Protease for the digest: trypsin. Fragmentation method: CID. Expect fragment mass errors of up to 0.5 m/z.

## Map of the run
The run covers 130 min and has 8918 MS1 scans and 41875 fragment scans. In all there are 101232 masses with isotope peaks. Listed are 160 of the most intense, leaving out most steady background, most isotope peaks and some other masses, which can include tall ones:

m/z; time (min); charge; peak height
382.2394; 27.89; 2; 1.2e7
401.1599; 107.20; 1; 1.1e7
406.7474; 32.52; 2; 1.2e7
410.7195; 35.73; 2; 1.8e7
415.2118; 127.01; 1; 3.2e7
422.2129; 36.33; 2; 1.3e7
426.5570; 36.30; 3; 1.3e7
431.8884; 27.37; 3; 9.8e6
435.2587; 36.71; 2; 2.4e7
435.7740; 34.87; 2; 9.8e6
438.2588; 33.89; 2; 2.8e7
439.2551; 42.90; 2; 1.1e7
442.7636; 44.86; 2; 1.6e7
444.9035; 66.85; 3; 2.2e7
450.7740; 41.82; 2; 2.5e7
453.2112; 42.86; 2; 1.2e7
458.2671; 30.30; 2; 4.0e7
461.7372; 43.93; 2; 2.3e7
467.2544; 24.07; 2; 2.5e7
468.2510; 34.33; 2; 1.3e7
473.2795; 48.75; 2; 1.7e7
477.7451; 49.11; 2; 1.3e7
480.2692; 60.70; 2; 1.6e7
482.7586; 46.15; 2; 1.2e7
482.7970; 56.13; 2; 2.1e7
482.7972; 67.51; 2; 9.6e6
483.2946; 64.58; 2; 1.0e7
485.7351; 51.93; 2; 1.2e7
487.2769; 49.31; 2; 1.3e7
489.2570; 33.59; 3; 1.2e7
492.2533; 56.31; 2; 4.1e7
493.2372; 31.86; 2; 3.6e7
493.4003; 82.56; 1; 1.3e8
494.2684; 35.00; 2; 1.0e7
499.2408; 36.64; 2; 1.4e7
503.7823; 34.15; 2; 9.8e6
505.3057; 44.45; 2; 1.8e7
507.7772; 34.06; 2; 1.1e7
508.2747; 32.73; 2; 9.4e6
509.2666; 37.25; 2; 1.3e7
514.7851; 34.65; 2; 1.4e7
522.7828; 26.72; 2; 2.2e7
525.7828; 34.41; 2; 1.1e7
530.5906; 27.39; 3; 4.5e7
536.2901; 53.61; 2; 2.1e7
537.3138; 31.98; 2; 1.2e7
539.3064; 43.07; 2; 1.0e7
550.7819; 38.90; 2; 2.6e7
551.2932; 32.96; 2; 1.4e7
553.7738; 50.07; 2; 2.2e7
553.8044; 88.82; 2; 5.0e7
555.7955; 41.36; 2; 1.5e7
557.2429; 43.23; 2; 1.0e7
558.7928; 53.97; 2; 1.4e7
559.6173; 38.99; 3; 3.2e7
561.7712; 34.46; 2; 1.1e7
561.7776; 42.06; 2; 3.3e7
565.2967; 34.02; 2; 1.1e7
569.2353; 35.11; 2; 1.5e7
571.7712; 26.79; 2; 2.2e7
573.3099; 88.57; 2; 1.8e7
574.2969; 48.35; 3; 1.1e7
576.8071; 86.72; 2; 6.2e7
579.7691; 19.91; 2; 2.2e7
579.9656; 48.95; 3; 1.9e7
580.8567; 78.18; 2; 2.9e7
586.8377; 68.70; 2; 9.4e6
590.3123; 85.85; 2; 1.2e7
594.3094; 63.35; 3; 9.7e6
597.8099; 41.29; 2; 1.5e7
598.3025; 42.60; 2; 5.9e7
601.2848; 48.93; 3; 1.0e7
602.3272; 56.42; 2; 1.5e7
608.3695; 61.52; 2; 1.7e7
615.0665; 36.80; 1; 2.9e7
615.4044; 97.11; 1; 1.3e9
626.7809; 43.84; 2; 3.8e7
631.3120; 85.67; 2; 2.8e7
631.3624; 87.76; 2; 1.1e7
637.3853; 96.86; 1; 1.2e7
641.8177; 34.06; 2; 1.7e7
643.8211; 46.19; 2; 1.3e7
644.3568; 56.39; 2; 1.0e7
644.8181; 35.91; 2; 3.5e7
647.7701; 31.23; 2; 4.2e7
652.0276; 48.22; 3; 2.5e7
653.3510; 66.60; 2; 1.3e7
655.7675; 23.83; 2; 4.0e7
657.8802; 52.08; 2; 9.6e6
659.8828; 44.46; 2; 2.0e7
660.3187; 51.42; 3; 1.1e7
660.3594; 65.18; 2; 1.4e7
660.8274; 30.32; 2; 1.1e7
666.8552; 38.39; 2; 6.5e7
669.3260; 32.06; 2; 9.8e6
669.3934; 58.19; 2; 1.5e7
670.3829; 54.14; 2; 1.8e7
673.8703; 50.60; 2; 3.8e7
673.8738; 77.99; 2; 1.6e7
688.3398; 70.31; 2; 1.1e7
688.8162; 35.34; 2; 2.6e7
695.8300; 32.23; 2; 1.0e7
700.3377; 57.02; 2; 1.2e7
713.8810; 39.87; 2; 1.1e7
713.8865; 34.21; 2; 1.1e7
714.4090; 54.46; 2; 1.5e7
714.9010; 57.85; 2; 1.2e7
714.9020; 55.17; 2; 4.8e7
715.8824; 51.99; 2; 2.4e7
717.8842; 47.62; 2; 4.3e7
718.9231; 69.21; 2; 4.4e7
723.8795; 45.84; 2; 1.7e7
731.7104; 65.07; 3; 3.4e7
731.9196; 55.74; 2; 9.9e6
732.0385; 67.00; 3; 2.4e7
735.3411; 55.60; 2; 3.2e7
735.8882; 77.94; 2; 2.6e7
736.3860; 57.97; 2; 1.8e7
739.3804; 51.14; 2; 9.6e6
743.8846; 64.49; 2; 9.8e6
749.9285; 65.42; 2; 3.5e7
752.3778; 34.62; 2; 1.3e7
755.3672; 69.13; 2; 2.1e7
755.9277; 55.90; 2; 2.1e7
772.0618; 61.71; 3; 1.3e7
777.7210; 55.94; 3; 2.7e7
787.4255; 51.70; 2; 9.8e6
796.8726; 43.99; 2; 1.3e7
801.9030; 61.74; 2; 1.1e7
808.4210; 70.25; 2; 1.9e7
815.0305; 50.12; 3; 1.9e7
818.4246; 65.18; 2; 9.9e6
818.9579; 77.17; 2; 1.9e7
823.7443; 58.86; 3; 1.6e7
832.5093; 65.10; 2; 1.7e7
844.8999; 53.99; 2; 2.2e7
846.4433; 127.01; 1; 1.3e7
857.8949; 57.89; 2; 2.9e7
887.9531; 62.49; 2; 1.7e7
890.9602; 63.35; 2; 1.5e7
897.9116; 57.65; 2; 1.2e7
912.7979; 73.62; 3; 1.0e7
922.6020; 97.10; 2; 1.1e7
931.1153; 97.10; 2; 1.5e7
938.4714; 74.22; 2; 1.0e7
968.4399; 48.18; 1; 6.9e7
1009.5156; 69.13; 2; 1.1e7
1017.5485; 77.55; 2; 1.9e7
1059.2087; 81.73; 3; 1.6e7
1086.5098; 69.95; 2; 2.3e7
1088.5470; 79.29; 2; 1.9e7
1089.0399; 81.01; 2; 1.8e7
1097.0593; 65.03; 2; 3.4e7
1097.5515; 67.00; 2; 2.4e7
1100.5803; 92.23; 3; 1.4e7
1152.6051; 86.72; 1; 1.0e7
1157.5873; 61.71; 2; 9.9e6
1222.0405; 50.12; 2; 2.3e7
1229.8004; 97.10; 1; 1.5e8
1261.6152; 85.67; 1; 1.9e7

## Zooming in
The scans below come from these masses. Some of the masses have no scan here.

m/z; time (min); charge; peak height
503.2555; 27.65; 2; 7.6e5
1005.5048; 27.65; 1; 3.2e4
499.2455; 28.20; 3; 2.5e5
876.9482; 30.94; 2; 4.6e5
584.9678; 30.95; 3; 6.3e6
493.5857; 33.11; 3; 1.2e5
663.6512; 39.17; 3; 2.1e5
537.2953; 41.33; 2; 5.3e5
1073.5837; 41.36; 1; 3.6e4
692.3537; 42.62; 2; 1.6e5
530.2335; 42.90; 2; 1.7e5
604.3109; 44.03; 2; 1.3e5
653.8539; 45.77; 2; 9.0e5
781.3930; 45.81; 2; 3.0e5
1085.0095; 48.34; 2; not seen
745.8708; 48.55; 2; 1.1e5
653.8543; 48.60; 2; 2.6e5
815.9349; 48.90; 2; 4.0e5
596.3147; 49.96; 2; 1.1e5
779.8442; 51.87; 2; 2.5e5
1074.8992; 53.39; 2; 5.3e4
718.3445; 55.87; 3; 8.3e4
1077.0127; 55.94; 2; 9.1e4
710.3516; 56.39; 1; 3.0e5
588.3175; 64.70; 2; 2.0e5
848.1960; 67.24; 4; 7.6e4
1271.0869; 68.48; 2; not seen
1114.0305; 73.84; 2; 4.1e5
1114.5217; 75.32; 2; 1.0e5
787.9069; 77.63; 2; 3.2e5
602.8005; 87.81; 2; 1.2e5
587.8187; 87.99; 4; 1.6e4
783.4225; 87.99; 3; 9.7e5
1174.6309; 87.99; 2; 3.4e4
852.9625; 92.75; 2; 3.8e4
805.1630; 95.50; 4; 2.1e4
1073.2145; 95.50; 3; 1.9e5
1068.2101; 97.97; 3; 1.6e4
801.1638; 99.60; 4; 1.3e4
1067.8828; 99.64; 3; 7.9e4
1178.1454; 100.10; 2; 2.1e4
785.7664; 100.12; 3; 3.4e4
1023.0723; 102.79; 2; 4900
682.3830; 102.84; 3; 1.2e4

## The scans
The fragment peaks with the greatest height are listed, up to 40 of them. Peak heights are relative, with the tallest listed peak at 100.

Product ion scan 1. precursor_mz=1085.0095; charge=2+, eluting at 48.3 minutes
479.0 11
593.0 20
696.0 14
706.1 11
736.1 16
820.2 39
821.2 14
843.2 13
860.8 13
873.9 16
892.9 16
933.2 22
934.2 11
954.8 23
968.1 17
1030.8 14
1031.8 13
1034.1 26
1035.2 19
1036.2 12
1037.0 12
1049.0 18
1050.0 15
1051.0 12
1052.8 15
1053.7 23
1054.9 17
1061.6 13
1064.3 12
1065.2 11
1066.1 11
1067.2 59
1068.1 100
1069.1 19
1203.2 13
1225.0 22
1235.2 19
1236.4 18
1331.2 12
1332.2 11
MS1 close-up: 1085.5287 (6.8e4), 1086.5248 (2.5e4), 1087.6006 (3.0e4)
What each peak is:
* 479.0 = y4
* 593.0 = y5 +N
* 706.1 = y6 +L
* 820.2 = y7 +N
* 933.2 = y8 +L
* 954.8 = y18++
* 1064.3 = b10
* 821.2 = y7 M+1
* 934.2 = y8 M+1
Possible identities: {"FLSGGQSEEEATLNLNAM[Oxidation]NK": "fairly confident"}

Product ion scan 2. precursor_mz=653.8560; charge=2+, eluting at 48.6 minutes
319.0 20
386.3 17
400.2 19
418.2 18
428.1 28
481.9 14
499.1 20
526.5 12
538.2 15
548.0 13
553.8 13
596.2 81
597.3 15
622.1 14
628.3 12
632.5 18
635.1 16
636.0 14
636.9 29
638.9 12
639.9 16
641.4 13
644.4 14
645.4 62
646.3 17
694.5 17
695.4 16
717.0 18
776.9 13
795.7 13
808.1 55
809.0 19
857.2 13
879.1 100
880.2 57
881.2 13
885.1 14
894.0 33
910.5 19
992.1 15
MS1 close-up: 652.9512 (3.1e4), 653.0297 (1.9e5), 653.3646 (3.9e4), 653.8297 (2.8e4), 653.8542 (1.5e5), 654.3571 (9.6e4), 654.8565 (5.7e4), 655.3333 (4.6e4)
What each peak is:
* 319.0 = y3 +N[Deamidated]GK
* 418.2 = y4 +V
* 808.1 = y7 +YNI
* 879.1 = y8 +A
* 553.8 = y10++ +NI
* 428.1 = b4
* 499.1 = b5 +A
* 400.2 = a4 or y4-H2O
* 809.0 = y7 M+1
* 880.2 = y8 M+1
Possible identities: {"ISNIAYNIVN[Deamidated]GK": "fairly confident"}

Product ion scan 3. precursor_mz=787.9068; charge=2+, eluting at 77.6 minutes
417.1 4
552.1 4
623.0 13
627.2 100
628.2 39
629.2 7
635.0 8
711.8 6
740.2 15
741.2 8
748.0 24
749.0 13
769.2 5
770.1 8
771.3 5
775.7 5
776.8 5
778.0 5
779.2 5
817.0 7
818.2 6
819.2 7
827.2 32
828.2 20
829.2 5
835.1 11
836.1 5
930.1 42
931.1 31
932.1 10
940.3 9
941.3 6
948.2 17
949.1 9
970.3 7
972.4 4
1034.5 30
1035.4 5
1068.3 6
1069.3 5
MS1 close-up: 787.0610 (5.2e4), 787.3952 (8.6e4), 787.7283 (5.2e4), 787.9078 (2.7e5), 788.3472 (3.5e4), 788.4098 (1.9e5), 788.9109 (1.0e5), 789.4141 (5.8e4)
What each peak is:
* 417.1 = y3 +LER
* 627.2 = y5 +PI
* 740.2 = y6 +I
* 827.2 = y7 +S
* 940.3 = y8 +L
* 635.0 = b5
* 748.0 = b6 +L
* 835.1 = b7 +S
* 948.2 = b8 +I
* 817.0 = b7-H2O
* 930.1 = b8-H2O
* 628.2 = y5 M+1
* 741.2 = y6 M+1
* 749.0 = b6 M+1
* 828.2 = y7 M+1
* 836.1 = b7 M+1
* 931.1 = b8-H2O M+1
* 941.3 = y8 M+1
* 949.1 = b8 M+1
Possible identities: {"DDFEQLSIPILER": "confident"}

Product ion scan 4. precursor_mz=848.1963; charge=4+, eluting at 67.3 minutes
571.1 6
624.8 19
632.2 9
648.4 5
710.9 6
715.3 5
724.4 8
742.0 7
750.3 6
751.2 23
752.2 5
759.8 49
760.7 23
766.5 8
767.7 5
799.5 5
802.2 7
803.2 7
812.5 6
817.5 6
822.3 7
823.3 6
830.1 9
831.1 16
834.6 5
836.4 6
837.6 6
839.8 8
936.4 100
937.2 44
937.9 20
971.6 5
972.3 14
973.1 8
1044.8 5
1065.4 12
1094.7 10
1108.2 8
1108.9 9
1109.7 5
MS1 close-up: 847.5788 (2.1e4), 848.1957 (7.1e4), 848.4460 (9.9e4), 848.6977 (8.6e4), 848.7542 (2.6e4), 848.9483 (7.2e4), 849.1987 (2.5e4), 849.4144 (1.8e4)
What each peak is:
* 632.2 = y12++
* 936.4 = y19++
* 624.8 = y19+++
* 972.3 = y20++ +A
* 1065.4 = y21++ +W
* 1108.9 = y22++ +S
* 759.8 = b15++
* 817.5 = y7-H2O
* 766.5 = y15++ or y23-H2O+++
Possible identities: {"VEQAHPVGVASVSWAPATAPGDLVGTGLVDPVHR": "tentative"}

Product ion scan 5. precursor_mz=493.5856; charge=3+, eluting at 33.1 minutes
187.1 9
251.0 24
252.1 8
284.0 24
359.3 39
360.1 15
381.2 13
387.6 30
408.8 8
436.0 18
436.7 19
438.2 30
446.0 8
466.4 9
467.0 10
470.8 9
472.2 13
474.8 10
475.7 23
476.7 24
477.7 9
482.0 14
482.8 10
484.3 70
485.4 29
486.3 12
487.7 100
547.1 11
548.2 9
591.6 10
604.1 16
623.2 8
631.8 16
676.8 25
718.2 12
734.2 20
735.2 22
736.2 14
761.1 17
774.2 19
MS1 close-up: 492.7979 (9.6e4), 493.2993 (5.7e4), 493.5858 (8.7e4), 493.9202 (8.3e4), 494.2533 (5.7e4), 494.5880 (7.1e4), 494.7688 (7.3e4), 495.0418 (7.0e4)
What each peak is:
* 547.1 = y5
* 604.1 = y6 +G
* 718.2 = y7 +N
* 408.8 = y8++ +V
* 631.8 = y12++
* 761.1 = b7
* 381.2 = b7++
* 438.2 = b8++ +N
* 467.0 = b9++ +G
* 359.3 = y7++ or y3
* 487.7 = precursor-H2O+++
Possible identities: {"TDKPYGVNGGMALR": "leaning"}

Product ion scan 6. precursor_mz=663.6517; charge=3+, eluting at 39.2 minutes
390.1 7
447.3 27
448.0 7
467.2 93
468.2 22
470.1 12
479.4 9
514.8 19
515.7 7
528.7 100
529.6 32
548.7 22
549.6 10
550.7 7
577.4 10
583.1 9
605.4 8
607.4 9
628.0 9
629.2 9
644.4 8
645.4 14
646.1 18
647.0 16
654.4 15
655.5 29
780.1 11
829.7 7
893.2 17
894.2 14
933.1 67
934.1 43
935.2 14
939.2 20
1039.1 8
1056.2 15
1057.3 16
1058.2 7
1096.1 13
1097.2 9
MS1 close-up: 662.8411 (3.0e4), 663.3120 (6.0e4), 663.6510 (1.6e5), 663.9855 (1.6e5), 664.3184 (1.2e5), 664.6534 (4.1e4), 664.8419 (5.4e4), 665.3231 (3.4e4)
What each peak is:
* 390.1 = y7++
* 933.1 = y9 +PG
* 467.2 = y9++
* 1096.1 = y10 +Y
* 548.7 = y10++
* 780.1 = b7
* 447.3 = b8++ +L
* 1056.2 = b9 +Y
* 528.7 = b9++
* 577.4 = b10++ +P
* 893.2 = b8 or b16++
* 934.1 = y9 M+1
* 1097.2 = y10 M+1
Possible identities: {"AHQIC[Carbamidomethyl]AVLYPGDTTEEGK": "fairly confident"}

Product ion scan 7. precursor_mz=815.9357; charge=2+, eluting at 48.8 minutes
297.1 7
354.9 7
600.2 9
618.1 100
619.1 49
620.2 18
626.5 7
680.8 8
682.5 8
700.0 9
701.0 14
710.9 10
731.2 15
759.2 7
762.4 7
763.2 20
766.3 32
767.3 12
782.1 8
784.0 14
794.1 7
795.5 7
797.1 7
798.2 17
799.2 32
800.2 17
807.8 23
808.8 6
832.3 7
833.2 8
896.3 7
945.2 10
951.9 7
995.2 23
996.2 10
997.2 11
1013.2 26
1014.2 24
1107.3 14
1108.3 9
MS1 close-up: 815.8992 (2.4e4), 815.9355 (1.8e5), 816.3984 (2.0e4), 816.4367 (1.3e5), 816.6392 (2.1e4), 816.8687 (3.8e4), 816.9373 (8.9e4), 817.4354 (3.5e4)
What each peak is:
* 618.1 = y5
* 731.2 = y6 +I
* 832.3 = y7 +T
* 1107.3 = y9 +FQ
* 766.3 = y13++
* 799.2 = b7
* 1013.2 = b9 +TI
* 600.2 = y5-H2O
* 782.1 = b7-NH3
* 807.8 = precursor-NH3++
* 619.1 = y5 M+1
* 800.2 = b7 M+1
* 1108.3 = y9 M+1
Possible identities: {"VPAQQFQTIPTC[Carbamidomethyl]IK": "fairly confident"}

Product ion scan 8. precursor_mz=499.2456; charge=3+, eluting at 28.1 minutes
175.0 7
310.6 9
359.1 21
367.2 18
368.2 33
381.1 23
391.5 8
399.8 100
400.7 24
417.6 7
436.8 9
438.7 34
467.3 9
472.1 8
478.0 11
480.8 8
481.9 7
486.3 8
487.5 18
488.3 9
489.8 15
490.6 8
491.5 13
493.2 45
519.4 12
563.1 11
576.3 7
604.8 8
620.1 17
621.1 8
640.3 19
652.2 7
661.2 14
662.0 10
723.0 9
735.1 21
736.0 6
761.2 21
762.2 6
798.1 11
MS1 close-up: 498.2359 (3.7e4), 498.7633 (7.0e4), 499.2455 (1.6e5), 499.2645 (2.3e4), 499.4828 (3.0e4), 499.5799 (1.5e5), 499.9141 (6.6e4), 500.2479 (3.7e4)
What each peak is:
* 175.0 = y1 +R
* 359.1 = y3 +AL
* 563.1 = y5 +GM[Oxidation]
* 620.1 = y6 +G
* 310.6 = y6++
* 735.1 = y7 +N[Deamidated]
* 368.2 = y7++
* 417.6 = y8++ +V
* 576.3 = y11++ +PYG
* 640.3 = y12++ +K
* 761.2 = b7
* 381.1 = b7++
* 438.7 = b8++ +N[Deamidated]
* 467.3 = b9++ +G
* 604.8 = b12++ +GM[Oxidation]A
* 661.2 = b13++ +L
* 652.2 = b13-H2O++
* 493.2 = precursor-H2O+++
* 621.1 = y6 M+1
* 736.0 = y7 M+1
* 762.2 = b7 M+1
Possible identities: {"TDKPYGVN[Deamidated]GGM[Oxidation]ALR": "confident"}

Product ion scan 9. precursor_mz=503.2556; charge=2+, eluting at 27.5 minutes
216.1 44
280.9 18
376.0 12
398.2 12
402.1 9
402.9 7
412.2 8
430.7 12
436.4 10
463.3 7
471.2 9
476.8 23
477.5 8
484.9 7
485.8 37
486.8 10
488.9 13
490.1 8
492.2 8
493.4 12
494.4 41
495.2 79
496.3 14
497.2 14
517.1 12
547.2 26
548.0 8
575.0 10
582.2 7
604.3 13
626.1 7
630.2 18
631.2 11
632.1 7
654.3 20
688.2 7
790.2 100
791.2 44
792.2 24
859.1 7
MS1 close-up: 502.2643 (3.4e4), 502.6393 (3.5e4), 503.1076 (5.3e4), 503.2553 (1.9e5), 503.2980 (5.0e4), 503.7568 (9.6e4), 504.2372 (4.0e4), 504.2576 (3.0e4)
What each peak is:
* 402.1 = y4
* 517.1 = y5 +D
* 630.2 = y6 +L
* 790.2 = y7 +C[Carbamidomethyl]
* 216.1 = b2 +SQ
* 376.0 = b3 +C[Carbamidomethyl]
* 488.9 = b4 +L
* 604.3 = b5 +D
* 859.1 = b8 +AAI
* 471.2 = b4-H2O
* 494.4 = precursor-H2O++
* 495.2 = precursor-NH3++
* 791.2 = y7 M+1
Possible identities: {"SQC[Carbamidomethyl]LDAAIK": "confident"}

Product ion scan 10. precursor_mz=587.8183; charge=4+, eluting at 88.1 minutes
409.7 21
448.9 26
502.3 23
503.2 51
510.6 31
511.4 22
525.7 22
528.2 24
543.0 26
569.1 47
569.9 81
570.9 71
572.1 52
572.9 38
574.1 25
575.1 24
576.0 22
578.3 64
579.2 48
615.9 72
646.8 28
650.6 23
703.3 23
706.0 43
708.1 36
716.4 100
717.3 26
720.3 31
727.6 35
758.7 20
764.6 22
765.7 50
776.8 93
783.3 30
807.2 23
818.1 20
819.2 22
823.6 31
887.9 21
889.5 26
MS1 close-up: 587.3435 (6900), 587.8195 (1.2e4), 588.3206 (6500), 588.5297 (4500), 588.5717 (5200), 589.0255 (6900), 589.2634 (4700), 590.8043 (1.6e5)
What each peak is:
* 503.2 = y4
* 703.3 = y6 +EA
* 818.1 = y7 +D
* 409.7 = y7++
* 708.1 = y19+++
* 716.4 = b13++
* 765.7 = b14++ +V
* 823.6 = b15++ +D
* 887.9 = b16++ +E
* 783.3 = b7 or y14++
Possible identities: {"LIAELNEILAHDVVDEAGLWK": "fairly confident"}

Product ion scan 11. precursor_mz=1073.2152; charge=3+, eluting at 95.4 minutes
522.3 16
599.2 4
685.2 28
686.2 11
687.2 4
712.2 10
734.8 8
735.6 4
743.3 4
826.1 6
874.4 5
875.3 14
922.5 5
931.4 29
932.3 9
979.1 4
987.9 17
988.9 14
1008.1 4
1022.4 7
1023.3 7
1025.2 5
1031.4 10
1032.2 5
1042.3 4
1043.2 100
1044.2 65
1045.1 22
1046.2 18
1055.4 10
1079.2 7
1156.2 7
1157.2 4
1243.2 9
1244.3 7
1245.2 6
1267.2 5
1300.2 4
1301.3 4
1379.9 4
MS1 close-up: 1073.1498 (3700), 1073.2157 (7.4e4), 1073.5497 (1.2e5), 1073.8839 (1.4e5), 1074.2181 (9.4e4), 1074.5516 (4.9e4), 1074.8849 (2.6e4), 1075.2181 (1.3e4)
What each peak is:
* 685.2 = y7
* 1043.2 = y11
* 522.3 = y11++
* 1243.2 = y13 +SL
* 599.2 = b6
* 712.2 = b7 +I
* 826.1 = b8 +N
* 1300.2 = b12
* 875.3 = b16++
* 931.4 = b17++ +L
* 987.9 = b18++ +I
* 1031.4 = b19++ +S
* 1025.2 = y11-H2O
* 1022.4 = b19-H2O++
* 686.2 = y7 M+1
* 1044.2 = y11 M+1
* 1244.3 = y13 M+1
* 1301.3 = b12 M+1
Possible identities: {"LVADSLINDC[Carbamidomethyl]AQSVFDLISLPGGM[Oxidation]PGAATLR": "fairly confident"}

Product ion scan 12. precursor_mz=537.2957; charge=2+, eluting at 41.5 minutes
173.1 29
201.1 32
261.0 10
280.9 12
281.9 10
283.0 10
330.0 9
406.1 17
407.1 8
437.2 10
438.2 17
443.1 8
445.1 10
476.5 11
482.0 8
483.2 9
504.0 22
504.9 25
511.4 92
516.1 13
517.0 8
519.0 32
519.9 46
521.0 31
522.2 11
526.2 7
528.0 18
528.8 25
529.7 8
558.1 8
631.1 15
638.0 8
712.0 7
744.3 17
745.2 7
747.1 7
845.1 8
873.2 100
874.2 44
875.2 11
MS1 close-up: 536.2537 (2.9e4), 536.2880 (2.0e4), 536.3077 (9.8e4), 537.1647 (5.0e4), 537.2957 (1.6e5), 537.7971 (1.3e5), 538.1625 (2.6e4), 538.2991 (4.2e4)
What each peak is:
* 261.0 = y3 +GGK
* 445.1 = y5 +AL
* 516.1 = y6 +A
* 631.1 = y7 +D
* 744.3 = y8 +L
* 873.2 = y9 +E
* 437.2 = y9++
* 201.1 = b2 +TV
* 330.0 = b3 +E
* 443.1 = b4 +L
* 558.1 = b5 +D
* 173.1 = a2
* 528.0 = precursor-H2O++
* 745.2 = y8 M+1
* 874.2 = y9 M+1
Possible identities: {"TVELDAALGGK": "confident"}

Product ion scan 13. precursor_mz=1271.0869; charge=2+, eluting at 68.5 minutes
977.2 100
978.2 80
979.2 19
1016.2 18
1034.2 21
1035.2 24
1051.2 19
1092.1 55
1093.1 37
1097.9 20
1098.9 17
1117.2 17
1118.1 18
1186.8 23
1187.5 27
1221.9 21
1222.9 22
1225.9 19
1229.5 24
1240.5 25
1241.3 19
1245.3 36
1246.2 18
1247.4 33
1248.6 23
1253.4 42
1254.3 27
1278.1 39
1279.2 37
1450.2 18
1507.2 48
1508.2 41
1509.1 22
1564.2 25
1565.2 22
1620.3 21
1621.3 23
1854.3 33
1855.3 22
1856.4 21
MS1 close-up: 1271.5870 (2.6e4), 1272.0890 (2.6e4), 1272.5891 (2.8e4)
What each peak is:
* 977.2 = y8
* 1092.1 = y9 +D
* 1278.1 = y11 +GE
* 1507.2 = y13 +TQ
* 1620.3 = y14 +L
* 1034.2 = b9
* 1016.2 = b9-H2O
* 1117.2 = b10-H2O
* 1245.3 = b11-H2O
* 1093.1 = y9 M+1
* 1246.2 = b11-H2O M+1
* 1279.2 = y11 M+1
* 1508.2 = y13 M+1
* 1621.3 = y14 M+1
Possible identities: {"ISEDEISFLTQGEDPYDDNVVR": "leaning"}

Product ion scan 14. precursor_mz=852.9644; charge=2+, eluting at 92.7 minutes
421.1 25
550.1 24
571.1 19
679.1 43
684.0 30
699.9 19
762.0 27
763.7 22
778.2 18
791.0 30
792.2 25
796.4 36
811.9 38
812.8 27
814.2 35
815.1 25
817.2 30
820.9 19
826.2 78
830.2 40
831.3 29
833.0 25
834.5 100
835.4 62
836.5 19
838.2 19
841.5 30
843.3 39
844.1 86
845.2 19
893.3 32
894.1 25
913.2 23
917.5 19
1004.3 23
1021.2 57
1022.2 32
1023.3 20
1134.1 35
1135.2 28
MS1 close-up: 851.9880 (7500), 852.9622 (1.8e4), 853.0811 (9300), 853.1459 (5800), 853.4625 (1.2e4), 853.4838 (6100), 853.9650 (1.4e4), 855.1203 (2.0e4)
What each peak is:
* 421.1 = y3 +FVR
* 550.1 = y4 +E
* 679.1 = y5 +E
* 893.3 = y7 +TL
* 1021.2 = y8 +Q
* 1134.1 = y9 +L
* 796.4 = y13++
* 571.1 = b5
* 684.0 = b6 +L
* 913.2 = b8 +QT
* 1004.3 = y8-NH3
* 844.1 = precursor-H2O++
* 1022.2 = y8 M+1
* 1135.2 = y9 M+1
Possible identities: {"ITDQLLQTLEEFVR": "confident"}

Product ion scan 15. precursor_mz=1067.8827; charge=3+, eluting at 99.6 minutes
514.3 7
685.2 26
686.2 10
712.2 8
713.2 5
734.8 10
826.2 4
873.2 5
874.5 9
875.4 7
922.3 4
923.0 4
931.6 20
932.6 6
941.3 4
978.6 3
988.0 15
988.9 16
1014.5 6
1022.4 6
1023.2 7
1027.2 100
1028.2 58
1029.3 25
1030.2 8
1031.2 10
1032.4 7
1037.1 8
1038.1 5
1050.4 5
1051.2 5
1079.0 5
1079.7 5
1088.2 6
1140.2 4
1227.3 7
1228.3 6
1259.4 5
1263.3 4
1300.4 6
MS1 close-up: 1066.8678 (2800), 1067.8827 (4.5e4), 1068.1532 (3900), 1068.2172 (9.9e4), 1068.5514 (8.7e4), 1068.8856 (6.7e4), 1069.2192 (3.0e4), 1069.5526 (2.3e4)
Against scan 11, the neutral mass is about 16.00 Da lighter. Shared peaks include scan 11's b7, b8, b12, b17++, b18++, b19++ and y7. Shifted by that mass: that scan's y11 to 1027.2, y13 to 1227.3.
What each peak is:
* 685.2 = y7
* 873.2 = y9 +GM
* 1027.2 = y11 +PG
* 1227.3 = y13 +SL
* 712.2 = b7
* 826.2 = b8 +N
* 941.3 = b9 +D
* 1300.4 = b12 +C[Carbamidomethyl]AQ
* 874.5 = b16++
* 931.6 = b17++ +L
* 988.0 = b18++ +I
* 1031.2 = b19++ +S
* 922.3 = b17-H2O++
* 1022.4 = b19-H2O++
* 1079.0 = b20-H2O++
* 686.2 = y7 M+1
* 713.2 = b7 M+1
* 1028.2 = y11 M+1
* 1228.3 = y13 M+1
Possible identities: {"LVADSLINDC[Carbamidomethyl]AQSVFDLISLPGGMPGAATLR": "fairly confident"}

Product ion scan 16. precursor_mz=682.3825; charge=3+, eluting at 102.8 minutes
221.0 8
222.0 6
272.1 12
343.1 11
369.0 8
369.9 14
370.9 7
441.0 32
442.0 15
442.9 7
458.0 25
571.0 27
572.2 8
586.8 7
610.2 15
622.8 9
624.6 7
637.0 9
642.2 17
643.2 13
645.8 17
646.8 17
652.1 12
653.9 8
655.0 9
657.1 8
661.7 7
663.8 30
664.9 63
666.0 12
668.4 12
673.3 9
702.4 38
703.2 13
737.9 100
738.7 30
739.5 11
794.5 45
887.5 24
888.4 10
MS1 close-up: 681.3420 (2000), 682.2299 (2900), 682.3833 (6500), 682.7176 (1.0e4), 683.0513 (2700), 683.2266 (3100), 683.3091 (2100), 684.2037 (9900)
What each peak is:
* 272.1 = y2 +PR
* 343.1 = y3 +A
* 458.0 = y4 +D
* 571.0 = y5 +L
* 642.2 = y6 +A
* 610.2 = b10++
* 645.8 = b11++ +A
* 702.4 = b12++ +I
* 737.9 = b13++ +A
* 794.5 = b14++ +L
* 887.5 = b16++ +DA
* 637.0 = b11-H2O++
* 572.2 = y5 M+1
Possible identities: {"LPIITFEEYIAIALDAPR": "fairly confident"}

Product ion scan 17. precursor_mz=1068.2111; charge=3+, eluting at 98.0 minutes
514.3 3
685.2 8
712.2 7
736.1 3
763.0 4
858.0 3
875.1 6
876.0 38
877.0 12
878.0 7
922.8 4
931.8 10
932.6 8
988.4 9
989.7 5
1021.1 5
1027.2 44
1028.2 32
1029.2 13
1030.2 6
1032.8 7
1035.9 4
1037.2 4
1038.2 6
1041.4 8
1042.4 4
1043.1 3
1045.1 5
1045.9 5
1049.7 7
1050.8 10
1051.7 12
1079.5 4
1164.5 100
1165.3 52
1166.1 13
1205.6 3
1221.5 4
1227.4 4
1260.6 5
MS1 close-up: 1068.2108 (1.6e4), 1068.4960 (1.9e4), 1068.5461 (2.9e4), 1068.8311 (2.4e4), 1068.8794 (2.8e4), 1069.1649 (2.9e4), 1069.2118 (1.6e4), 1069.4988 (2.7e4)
What each peak is: -
Possible identities: unassigned

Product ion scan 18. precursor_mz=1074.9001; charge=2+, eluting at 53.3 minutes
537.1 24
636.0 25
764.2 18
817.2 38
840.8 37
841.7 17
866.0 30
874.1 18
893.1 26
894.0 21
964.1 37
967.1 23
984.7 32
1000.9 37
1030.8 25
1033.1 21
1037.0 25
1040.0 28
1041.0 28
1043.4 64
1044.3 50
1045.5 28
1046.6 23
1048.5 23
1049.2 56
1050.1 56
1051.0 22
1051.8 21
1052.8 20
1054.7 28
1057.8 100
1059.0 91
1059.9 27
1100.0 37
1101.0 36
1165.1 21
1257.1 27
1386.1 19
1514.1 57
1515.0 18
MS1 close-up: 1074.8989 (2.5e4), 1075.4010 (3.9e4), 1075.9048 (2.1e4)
What each peak is:
* 1100.0 = y9
* 537.1 = b4
* 636.0 = b5 +V
* 764.2 = b7 +GA
* 893.1 = b8 +E
* 1049.2 = b10 +GV
Possible identities: {"DYEEVGAEGVEGEDDDEEY": "fairly confident"}

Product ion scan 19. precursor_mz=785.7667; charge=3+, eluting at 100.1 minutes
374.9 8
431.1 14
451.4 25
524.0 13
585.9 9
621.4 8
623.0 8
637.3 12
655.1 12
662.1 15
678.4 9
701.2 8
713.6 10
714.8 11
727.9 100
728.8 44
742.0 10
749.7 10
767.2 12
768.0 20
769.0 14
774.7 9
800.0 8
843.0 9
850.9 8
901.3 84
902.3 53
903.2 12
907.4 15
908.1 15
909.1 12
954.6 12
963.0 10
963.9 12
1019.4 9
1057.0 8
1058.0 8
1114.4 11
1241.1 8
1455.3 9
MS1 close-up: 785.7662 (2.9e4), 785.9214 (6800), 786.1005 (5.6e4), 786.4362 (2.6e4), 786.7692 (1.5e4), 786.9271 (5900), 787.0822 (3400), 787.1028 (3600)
What each peak is:
* 431.1 = y4
* 901.3 = y8
* 1114.4 = y10 +NV
* 749.7 = y14++
* 850.9 = y16++ +SD
* 907.4 = y17++ +L
* 963.9 = y18++ +L
* 1057.0 = y20++ +DA
* 655.1 = b6
* 742.0 = b7 +S
* 585.9 = b11++
* 1241.1 = b12 +A
* 621.4 = b12++
* 678.4 = b13++ +N
* 727.9 = b14++ +V
* 963.0 = b18++
* 1019.4 = b19++ +L
* 524.0 = b5-H2O
* 767.2 = b15-H2O++
* 902.3 = y8 M+1
Possible identities: {"ELDALLSDEALANVPFLILGNK": "fairly confident"}

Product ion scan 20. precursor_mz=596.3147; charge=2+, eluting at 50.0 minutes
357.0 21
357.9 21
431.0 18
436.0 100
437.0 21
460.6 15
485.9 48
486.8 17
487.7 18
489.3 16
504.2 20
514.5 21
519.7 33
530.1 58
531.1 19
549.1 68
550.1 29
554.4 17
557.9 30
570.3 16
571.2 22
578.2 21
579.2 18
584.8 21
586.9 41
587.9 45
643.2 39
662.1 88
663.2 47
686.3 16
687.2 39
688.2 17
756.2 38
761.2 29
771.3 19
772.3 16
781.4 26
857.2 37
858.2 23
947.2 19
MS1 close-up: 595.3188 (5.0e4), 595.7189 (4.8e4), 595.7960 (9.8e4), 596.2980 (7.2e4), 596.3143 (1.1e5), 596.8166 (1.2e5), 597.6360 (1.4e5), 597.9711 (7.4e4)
What each peak is:
* 436.0 = y3 +NM[Oxidation]R
* 549.1 = y4 +I
* 662.1 = y5 +L
* 761.2 = y6 +V
* 947.2 = y8 +DA
* 431.0 = b4
* 530.1 = b5 +V
* 643.2 = b6 +L
* 756.2 = b7 +I
* 586.9 = precursor-H2O++
* 437.0 = y3 M+1
* 550.1 = y4 M+1
* 663.2 = y5 M+1
Possible identities: {"MLDAVLINM[Oxidation]R": "leaning", "MLDAVLLNM[Oxidation]R": "doubtful"}
The sequence fits with Ile and with Leu.

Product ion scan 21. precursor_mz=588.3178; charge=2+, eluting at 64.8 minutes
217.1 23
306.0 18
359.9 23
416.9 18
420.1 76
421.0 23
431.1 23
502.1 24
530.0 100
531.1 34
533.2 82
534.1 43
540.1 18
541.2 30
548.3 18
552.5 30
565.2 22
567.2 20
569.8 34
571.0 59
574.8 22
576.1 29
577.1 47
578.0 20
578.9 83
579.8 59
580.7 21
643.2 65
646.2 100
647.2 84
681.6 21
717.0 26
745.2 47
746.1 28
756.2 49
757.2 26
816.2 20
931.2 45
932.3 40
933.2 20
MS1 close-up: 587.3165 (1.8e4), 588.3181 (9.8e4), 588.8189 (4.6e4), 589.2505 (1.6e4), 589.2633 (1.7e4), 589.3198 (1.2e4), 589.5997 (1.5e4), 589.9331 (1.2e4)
What each peak is:
* 306.0 = y2 +MR
* 420.1 = y3 +N
* 533.2 = y4 +I
* 646.2 = y5 +L
* 745.2 = y6 +V
* 816.2 = y7 +A
* 931.2 = y8 +D
* 359.9 = b3 +MLD
* 431.1 = b4 +A
* 530.0 = b5 +V
* 643.2 = b6 +L
* 756.2 = b7 +I
* 217.1 = a2
* 578.9 = precursor-H2O++
* 421.0 = y3 M+1
* 531.1 = b5 M+1
* 746.1 = y6 M+1
* 757.2 = b7 M+1
Possible identities: {"MLDAVLINMR": "leaning", "MLDAVLLNMR": "doubtful"}
The sequence fits with Ile and with Leu.

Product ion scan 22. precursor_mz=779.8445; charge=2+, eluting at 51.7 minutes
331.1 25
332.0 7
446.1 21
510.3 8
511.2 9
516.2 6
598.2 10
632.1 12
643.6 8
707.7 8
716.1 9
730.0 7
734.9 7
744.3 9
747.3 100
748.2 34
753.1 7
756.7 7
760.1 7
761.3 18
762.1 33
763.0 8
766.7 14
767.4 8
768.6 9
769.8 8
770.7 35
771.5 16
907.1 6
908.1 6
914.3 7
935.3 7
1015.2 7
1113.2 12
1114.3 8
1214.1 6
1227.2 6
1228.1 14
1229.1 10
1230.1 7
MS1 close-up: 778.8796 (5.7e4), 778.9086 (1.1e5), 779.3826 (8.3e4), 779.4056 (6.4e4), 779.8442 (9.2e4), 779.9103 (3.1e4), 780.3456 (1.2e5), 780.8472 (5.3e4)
What each peak is:
* 331.1 = y3 +PSK
* 446.1 = y4 +D
* 632.1 = y5 +W
* 907.1 = y7 +QF
* 707.7 = y12++
* 1113.2 = b10
* 762.1 = b8-H2O
* 770.7 = precursor-H2O++
* 763.0 = b8-H2O M+1
* 1114.3 = b10 M+1
Possible identities: {"SGEAGSYQFWDPSK": "confident"}

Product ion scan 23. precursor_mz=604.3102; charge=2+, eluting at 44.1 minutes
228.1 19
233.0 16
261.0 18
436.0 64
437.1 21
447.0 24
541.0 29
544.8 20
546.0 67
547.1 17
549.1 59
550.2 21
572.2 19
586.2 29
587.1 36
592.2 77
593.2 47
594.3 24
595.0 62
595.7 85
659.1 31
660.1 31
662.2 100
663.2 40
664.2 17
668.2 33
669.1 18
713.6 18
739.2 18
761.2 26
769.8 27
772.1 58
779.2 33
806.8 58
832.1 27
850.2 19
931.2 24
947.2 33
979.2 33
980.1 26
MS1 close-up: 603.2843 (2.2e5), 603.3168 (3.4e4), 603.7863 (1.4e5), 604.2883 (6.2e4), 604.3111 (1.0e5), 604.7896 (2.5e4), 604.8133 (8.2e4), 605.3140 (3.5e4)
What each peak is:
* 436.0 = y3 +NM[Oxidation]R
* 549.1 = y4 +I
* 662.2 = y5 +L
* 761.2 = y6 +V
* 832.1 = y7 +A
* 947.2 = y8 +D
* 261.0 = b2 +M[Oxidation]L
* 447.0 = b4 +DA
* 546.0 = b5 +V
* 659.1 = b6 +L
* 233.0 = a2
* 595.0 = precursor-H2O++
* 437.1 = y3 M+1
* 547.1 = b5 M+1
* 550.2 = y4 M+1
* 663.2 = y5 M+1
Possible identities: {"M[Oxidation]LDAVLINM[Oxidation]R": "leaning", "M[Oxidation]LDAVLLNM[Oxidation]R": "doubtful"}
The sequence fits with Ile and with Leu.

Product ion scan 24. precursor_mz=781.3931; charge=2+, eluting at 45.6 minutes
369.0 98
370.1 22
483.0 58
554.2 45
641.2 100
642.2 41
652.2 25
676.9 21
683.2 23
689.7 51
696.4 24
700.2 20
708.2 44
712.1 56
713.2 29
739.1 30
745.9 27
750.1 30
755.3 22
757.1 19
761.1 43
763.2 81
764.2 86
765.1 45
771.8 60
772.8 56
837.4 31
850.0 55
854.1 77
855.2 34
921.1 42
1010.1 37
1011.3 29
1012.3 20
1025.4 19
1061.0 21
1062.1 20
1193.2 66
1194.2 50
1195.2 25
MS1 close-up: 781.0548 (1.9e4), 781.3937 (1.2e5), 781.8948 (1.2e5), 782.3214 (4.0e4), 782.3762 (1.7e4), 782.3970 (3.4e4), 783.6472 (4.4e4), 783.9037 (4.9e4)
What each peak is:
* 369.0 = y3 +PPR
* 483.0 = y4 +N
* 554.2 = y5 +A
* 641.2 = y6 +S
* 712.1 = y7 +A
* 854.1 = y9 +AA
* 1010.1 = y11 +GV
* 708.2 = b7
* 850.0 = b9 +AA
* 921.1 = b10 +A
* 1193.2 = b13 +SAN
* 761.1 = b8-H2O
* 370.1 = y3 M+1
* 642.2 = y6 M+1
* 713.2 = y7 M+1
* 855.2 = y9 M+1
* 1011.3 = y11 M+1
* 1194.2 = b13 M+1
Possible identities: {"MGSYLGVAAASANPPR": "fairly confident"}

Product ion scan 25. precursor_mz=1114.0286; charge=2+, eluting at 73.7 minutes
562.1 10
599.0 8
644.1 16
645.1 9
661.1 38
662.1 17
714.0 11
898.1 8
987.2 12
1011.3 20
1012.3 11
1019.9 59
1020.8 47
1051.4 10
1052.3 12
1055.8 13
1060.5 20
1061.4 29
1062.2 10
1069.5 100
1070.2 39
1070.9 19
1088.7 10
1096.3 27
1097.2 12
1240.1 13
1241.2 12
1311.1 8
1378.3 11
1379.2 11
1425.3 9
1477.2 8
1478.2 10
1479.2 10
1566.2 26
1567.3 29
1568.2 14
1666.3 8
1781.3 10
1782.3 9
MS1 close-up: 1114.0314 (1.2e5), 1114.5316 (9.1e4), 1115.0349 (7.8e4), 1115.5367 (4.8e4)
What each peak is:
* 987.2 = y9
* 1378.3 = y12 +NNY
* 1566.2 = y14 +ST
* 562.1 = b5
* 661.1 = b6 +V
* 1240.1 = b11
* 1311.1 = b12 +A
* 898.1 = y8-H2O
* 644.1 = b6-NH3
* 662.1 = b6 M+1
* 1241.2 = b11 M+1
* 1379.2 = y12 M+1
* 1567.3 = y14 M+1
Possible identities: {"VNYANVSTNNYALDEIQEVA": "fairly confident"}

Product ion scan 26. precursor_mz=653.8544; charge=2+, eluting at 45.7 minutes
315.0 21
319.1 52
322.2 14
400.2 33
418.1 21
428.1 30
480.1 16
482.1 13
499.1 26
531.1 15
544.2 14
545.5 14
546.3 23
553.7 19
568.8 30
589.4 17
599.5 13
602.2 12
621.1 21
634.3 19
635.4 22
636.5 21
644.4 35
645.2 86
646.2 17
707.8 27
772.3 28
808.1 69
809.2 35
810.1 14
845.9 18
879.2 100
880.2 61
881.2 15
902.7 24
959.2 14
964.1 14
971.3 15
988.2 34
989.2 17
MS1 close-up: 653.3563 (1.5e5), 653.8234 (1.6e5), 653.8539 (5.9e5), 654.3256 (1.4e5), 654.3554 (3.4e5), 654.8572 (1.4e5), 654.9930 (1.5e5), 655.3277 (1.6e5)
The same precursor as scan 2, but 3 min earlier. Recurring here: that scan's b4, b5, y3, y4, y7, y8 and y10++.
What each peak is:
* 319.1 = y3 +N[Deamidated]GK
* 418.1 = y4 +V
* 531.1 = y5 +I
* 645.2 = y6 +N
* 808.1 = y7 +Y
* 879.2 = y8 +A
* 553.7 = y10++ +NI
* 315.0 = b3 +ISN
* 428.1 = b4 +I
* 499.1 = b5 +A
* 482.1 = b5-NH3
* 400.2 = y4-H2O or a4
* 644.4 = precursor-H2O++
* 646.2 = y6 M+1
* 809.2 = y7 M+1
* 880.2 = y8 M+1
Possible identities: {"ISNIAYNIVN[Deamidated]GK": "fairly confident"}

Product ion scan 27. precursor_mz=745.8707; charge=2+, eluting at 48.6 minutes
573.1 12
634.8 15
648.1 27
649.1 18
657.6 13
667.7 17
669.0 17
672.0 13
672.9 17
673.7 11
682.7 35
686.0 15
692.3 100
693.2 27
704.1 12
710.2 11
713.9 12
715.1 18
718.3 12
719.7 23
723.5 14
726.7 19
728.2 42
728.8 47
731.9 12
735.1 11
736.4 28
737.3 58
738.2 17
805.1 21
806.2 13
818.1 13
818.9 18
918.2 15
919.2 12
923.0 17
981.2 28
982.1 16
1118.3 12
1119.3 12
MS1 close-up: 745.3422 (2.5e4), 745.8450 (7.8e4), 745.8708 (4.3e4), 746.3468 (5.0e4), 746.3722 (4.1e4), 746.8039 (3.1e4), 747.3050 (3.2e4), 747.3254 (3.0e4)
What each peak is:
* 704.1 = y6
* 805.1 = y7 +T
* 918.2 = y8 +L
* 1118.3 = y10 +AE
* 573.1 = b6
* 686.0 = b7 +L
* 806.2 = y7 M+1
Possible identities: {"EGSVAELTEEGLTR": "fairly confident"}

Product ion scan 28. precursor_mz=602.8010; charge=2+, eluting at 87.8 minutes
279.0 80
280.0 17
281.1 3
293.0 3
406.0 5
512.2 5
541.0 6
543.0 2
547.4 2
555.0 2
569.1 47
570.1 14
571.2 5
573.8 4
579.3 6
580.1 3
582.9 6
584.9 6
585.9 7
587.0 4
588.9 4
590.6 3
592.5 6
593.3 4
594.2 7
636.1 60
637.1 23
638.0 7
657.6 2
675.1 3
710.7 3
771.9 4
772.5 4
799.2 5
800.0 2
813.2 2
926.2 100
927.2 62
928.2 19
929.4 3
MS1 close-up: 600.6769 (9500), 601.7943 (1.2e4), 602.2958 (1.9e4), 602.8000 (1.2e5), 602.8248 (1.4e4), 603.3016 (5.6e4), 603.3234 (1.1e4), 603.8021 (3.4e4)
What each peak is:
* 279.0 = y2 +M[Oxidation]I
* 636.1 = y5 +PFL
* 799.2 = y6 +Y
* 293.0 = b2 +YE
* 406.0 = b3 +L
* 569.1 = b4 +Y
* 813.2 = b6 +PF
* 926.2 = b7 +L
* 541.0 = a4
* 570.1 = b4 M+1
* 637.1 = y5 M+1
* 927.2 = b7 M+1
Possible identities: {"YELYPFLM[Oxidation]I": "fairly confident"}

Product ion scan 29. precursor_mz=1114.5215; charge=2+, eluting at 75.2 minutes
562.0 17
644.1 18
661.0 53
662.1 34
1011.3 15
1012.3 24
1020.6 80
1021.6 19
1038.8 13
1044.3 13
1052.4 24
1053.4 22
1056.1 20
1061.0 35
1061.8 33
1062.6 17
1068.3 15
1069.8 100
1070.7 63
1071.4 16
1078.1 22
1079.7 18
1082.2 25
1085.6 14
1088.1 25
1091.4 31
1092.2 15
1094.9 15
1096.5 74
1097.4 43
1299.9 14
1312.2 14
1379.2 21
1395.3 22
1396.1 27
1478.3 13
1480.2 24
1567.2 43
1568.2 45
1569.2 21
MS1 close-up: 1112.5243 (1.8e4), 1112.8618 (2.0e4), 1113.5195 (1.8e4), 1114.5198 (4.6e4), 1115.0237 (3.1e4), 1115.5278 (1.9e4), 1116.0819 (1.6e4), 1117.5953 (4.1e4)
What each peak is:
* 1379.2 = y12
* 1567.2 = y14 +ST
* 562.0 = b5
* 661.0 = b6 +V
* 1078.1 = b10
* 1312.2 = b12 +YA
* 644.1 = b6-NH3
* 1568.2 = y14 M+1
Possible identities: {"VNYANVSTNN[Deamidated]YALDEIQEVA": "doubtful", "VNYANVSTN[Deamidated]NYALDEIQEVA": "doubtful", "VN[Deamidated]YANVSTNNYALDEIQEVA": "doubtful", "VNYAN[Deamidated]VSTNNYALDEIQEVA": "doubtful"}
The site of the modification is ambiguous.

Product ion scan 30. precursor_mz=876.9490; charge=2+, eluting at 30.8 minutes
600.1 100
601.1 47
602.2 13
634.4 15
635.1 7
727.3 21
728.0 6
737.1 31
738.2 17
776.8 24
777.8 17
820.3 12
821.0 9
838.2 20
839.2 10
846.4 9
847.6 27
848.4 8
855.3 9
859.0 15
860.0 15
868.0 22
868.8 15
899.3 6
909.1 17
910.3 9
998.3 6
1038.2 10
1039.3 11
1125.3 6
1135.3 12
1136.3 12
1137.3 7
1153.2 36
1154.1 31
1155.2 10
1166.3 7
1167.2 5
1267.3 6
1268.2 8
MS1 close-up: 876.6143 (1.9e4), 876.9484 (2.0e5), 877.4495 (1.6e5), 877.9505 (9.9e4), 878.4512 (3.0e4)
What each peak is:
* 600.1 = y5
* 737.1 = y6 +H
* 838.2 = y7 +T
* 909.1 = y8 +A
* 1038.2 = y9 +E
* 1166.3 = y10 +Q
* 1267.3 = y11 +T
* 634.4 = y11++
* 727.3 = y13++ +GE
* 776.8 = y14++ +V
* 1153.2 = b11
* 998.3 = b10-H2O
* 1135.3 = b11-H2O
* 1136.3 = b11-NH3
* 1125.3 = a11
* 820.3 = y15++ or y7-H2O
* 868.0 = precursor-H2O++
* 601.1 = y5 M+1
* 738.2 = y6 M+1
* 839.2 = y7 M+1
* 910.3 = y8 M+1
* 1137.3 = b11-NH3 M+1
* 1154.1 = b11 M+1
* 1167.2 = y10 M+1
Possible identities: {"ISVGETQEATHPNTLR": "confident"}

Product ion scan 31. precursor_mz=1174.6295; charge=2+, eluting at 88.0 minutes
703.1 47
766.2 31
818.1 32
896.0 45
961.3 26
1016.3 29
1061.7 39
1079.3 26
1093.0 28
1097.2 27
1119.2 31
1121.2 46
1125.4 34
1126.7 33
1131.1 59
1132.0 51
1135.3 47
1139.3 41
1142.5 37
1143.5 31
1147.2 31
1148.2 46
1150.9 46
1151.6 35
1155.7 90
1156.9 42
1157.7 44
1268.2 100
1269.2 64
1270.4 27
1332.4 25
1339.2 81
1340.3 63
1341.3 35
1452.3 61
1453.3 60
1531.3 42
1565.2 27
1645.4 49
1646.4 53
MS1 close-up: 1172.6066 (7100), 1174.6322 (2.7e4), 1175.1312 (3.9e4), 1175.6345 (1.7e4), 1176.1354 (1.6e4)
What each peak is:
* 703.1 = y6
* 818.1 = y7 +D
* 1016.3 = y9 +VV
* 1268.2 = y11 +HD
* 1339.2 = y12 +A
* 1452.3 = y13 +L
* 961.3 = y17++
* 1332.4 = b12
* 1645.4 = b15 +VVD
* 1093.0 = b20-NH3++ or b20-H2O++
* 1269.2 = y11 M+1
* 1340.3 = y12 M+1
* 1453.3 = y13 M+1
* 1646.4 = b15 M+1
Possible identities: {"LIAELNEILAHDVVDEAGLWK": "fairly confident"}

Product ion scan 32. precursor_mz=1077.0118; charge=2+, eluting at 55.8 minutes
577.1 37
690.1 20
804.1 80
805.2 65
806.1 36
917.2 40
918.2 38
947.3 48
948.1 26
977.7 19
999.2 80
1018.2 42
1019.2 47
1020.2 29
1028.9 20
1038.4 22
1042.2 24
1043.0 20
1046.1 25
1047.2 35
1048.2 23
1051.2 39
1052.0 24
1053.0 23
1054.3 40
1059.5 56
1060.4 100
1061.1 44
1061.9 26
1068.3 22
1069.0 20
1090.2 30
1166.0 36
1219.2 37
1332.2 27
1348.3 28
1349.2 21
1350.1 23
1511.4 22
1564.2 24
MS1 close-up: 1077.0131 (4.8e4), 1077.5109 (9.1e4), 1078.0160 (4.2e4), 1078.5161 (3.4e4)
Against scan 1, this peptide measures about 16.00 Da lighter. Shifted by that mass, divided by the ion's charge: scan 1's y5 to 577.1, y6 to 690.1, y7 to 804.1, y8 to 917.2, y18++ to 947.3.
What each peak is:
* 577.1 = y5
* 690.1 = y6 +L
* 804.1 = y7 +N
* 917.2 = y8 +L
* 1018.2 = y9 +T
* 947.3 = y18++
* 1046.1 = b10-H2O
Possible identities: {"FLSGGQSEEEATLNLNAMNK": "fairly confident"}

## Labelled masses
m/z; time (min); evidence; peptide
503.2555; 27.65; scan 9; SQC[Carbamidomethyl]LDAAIK
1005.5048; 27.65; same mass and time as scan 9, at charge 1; SQC[Carbamidomethyl]LDAAIK
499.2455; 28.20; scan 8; TDKPYGVN[Deamidated]GGM[Oxidation]ALR
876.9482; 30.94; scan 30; ISVGETQEATHPNTLR
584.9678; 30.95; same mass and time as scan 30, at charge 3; ISVGETQEATHPNTLR
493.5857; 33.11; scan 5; TDKPYGVNGGMALR (uncertain)
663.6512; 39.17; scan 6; AHQIC[Carbamidomethyl]AVLYPGDTTEEGK
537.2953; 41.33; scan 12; TVELDAALGGK
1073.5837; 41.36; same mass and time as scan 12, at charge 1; TVELDAALGGK
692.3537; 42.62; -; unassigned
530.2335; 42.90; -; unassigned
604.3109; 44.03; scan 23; M[Oxidation]LDAVLINM[Oxidation]R (I or L uncertain)
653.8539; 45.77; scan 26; ISNIAYNIVN[Deamidated]GK
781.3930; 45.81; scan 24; MGSYLGVAAASANPPR
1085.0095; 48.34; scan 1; FLSGGQSEEEATLNLNAM[Oxidation]NK
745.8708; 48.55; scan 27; EGSVAELTEEGLTR
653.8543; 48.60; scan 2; ISNIAYNIVN[Deamidated]GK
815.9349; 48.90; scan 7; VPAQQFQTIPTC[Carbamidomethyl]IK
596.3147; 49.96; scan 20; MLDAVLINM[Oxidation]R (I or L uncertain)
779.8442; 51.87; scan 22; SGEAGSYQFWDPSK
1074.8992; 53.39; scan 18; DYEEVGAEGVEGEDDDEEY
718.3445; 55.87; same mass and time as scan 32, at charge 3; FLSGGQSEEEATLNLNAMNK
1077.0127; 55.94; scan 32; FLSGGQSEEEATLNLNAMNK
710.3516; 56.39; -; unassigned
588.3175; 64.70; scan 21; MLDAVLINMR (I or L uncertain)
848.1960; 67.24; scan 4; VEQAHPVGVASVSWAPATAPGDLVGTGLVDPVHR (uncertain)
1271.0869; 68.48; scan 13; ISEDEISFLTQGEDPYDDNVVR (uncertain)
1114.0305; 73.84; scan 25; VNYANVSTNNYALDEIQEVA
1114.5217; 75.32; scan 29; VNYANVSTNN[Deamidated]YALDEIQEVA (only a guess)
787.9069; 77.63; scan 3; DDFEQLSIPILER
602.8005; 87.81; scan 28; YELYPFLM[Oxidation]I
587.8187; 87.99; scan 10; LIAELNEILAHDVVDEAGLWK
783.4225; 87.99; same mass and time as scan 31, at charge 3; LIAELNEILAHDVVDEAGLWK
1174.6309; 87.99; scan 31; LIAELNEILAHDVVDEAGLWK
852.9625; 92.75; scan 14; ITDQLLQTLEEFVR
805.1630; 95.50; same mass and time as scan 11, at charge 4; LVADSLINDC[Carbamidomethyl]AQSVFDLISLPGGM[Oxidation]PGAATLR
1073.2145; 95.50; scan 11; LVADSLINDC[Carbamidomethyl]AQSVFDLISLPGGM[Oxidation]PGAATLR
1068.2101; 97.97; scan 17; unassigned
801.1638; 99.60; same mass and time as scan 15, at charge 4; LVADSLINDC[Carbamidomethyl]AQSVFDLISLPGGMPGAATLR
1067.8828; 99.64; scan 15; LVADSLINDC[Carbamidomethyl]AQSVFDLISLPGGMPGAATLR
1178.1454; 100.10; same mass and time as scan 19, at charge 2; ELDALLSDEALANVPFLILGNK
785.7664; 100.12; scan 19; ELDALLSDEALANVPFLILGNK
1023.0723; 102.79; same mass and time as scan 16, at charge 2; LPIITFEEYIAIALDAPR
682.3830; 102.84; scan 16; LPIITFEEYIAIALDAPR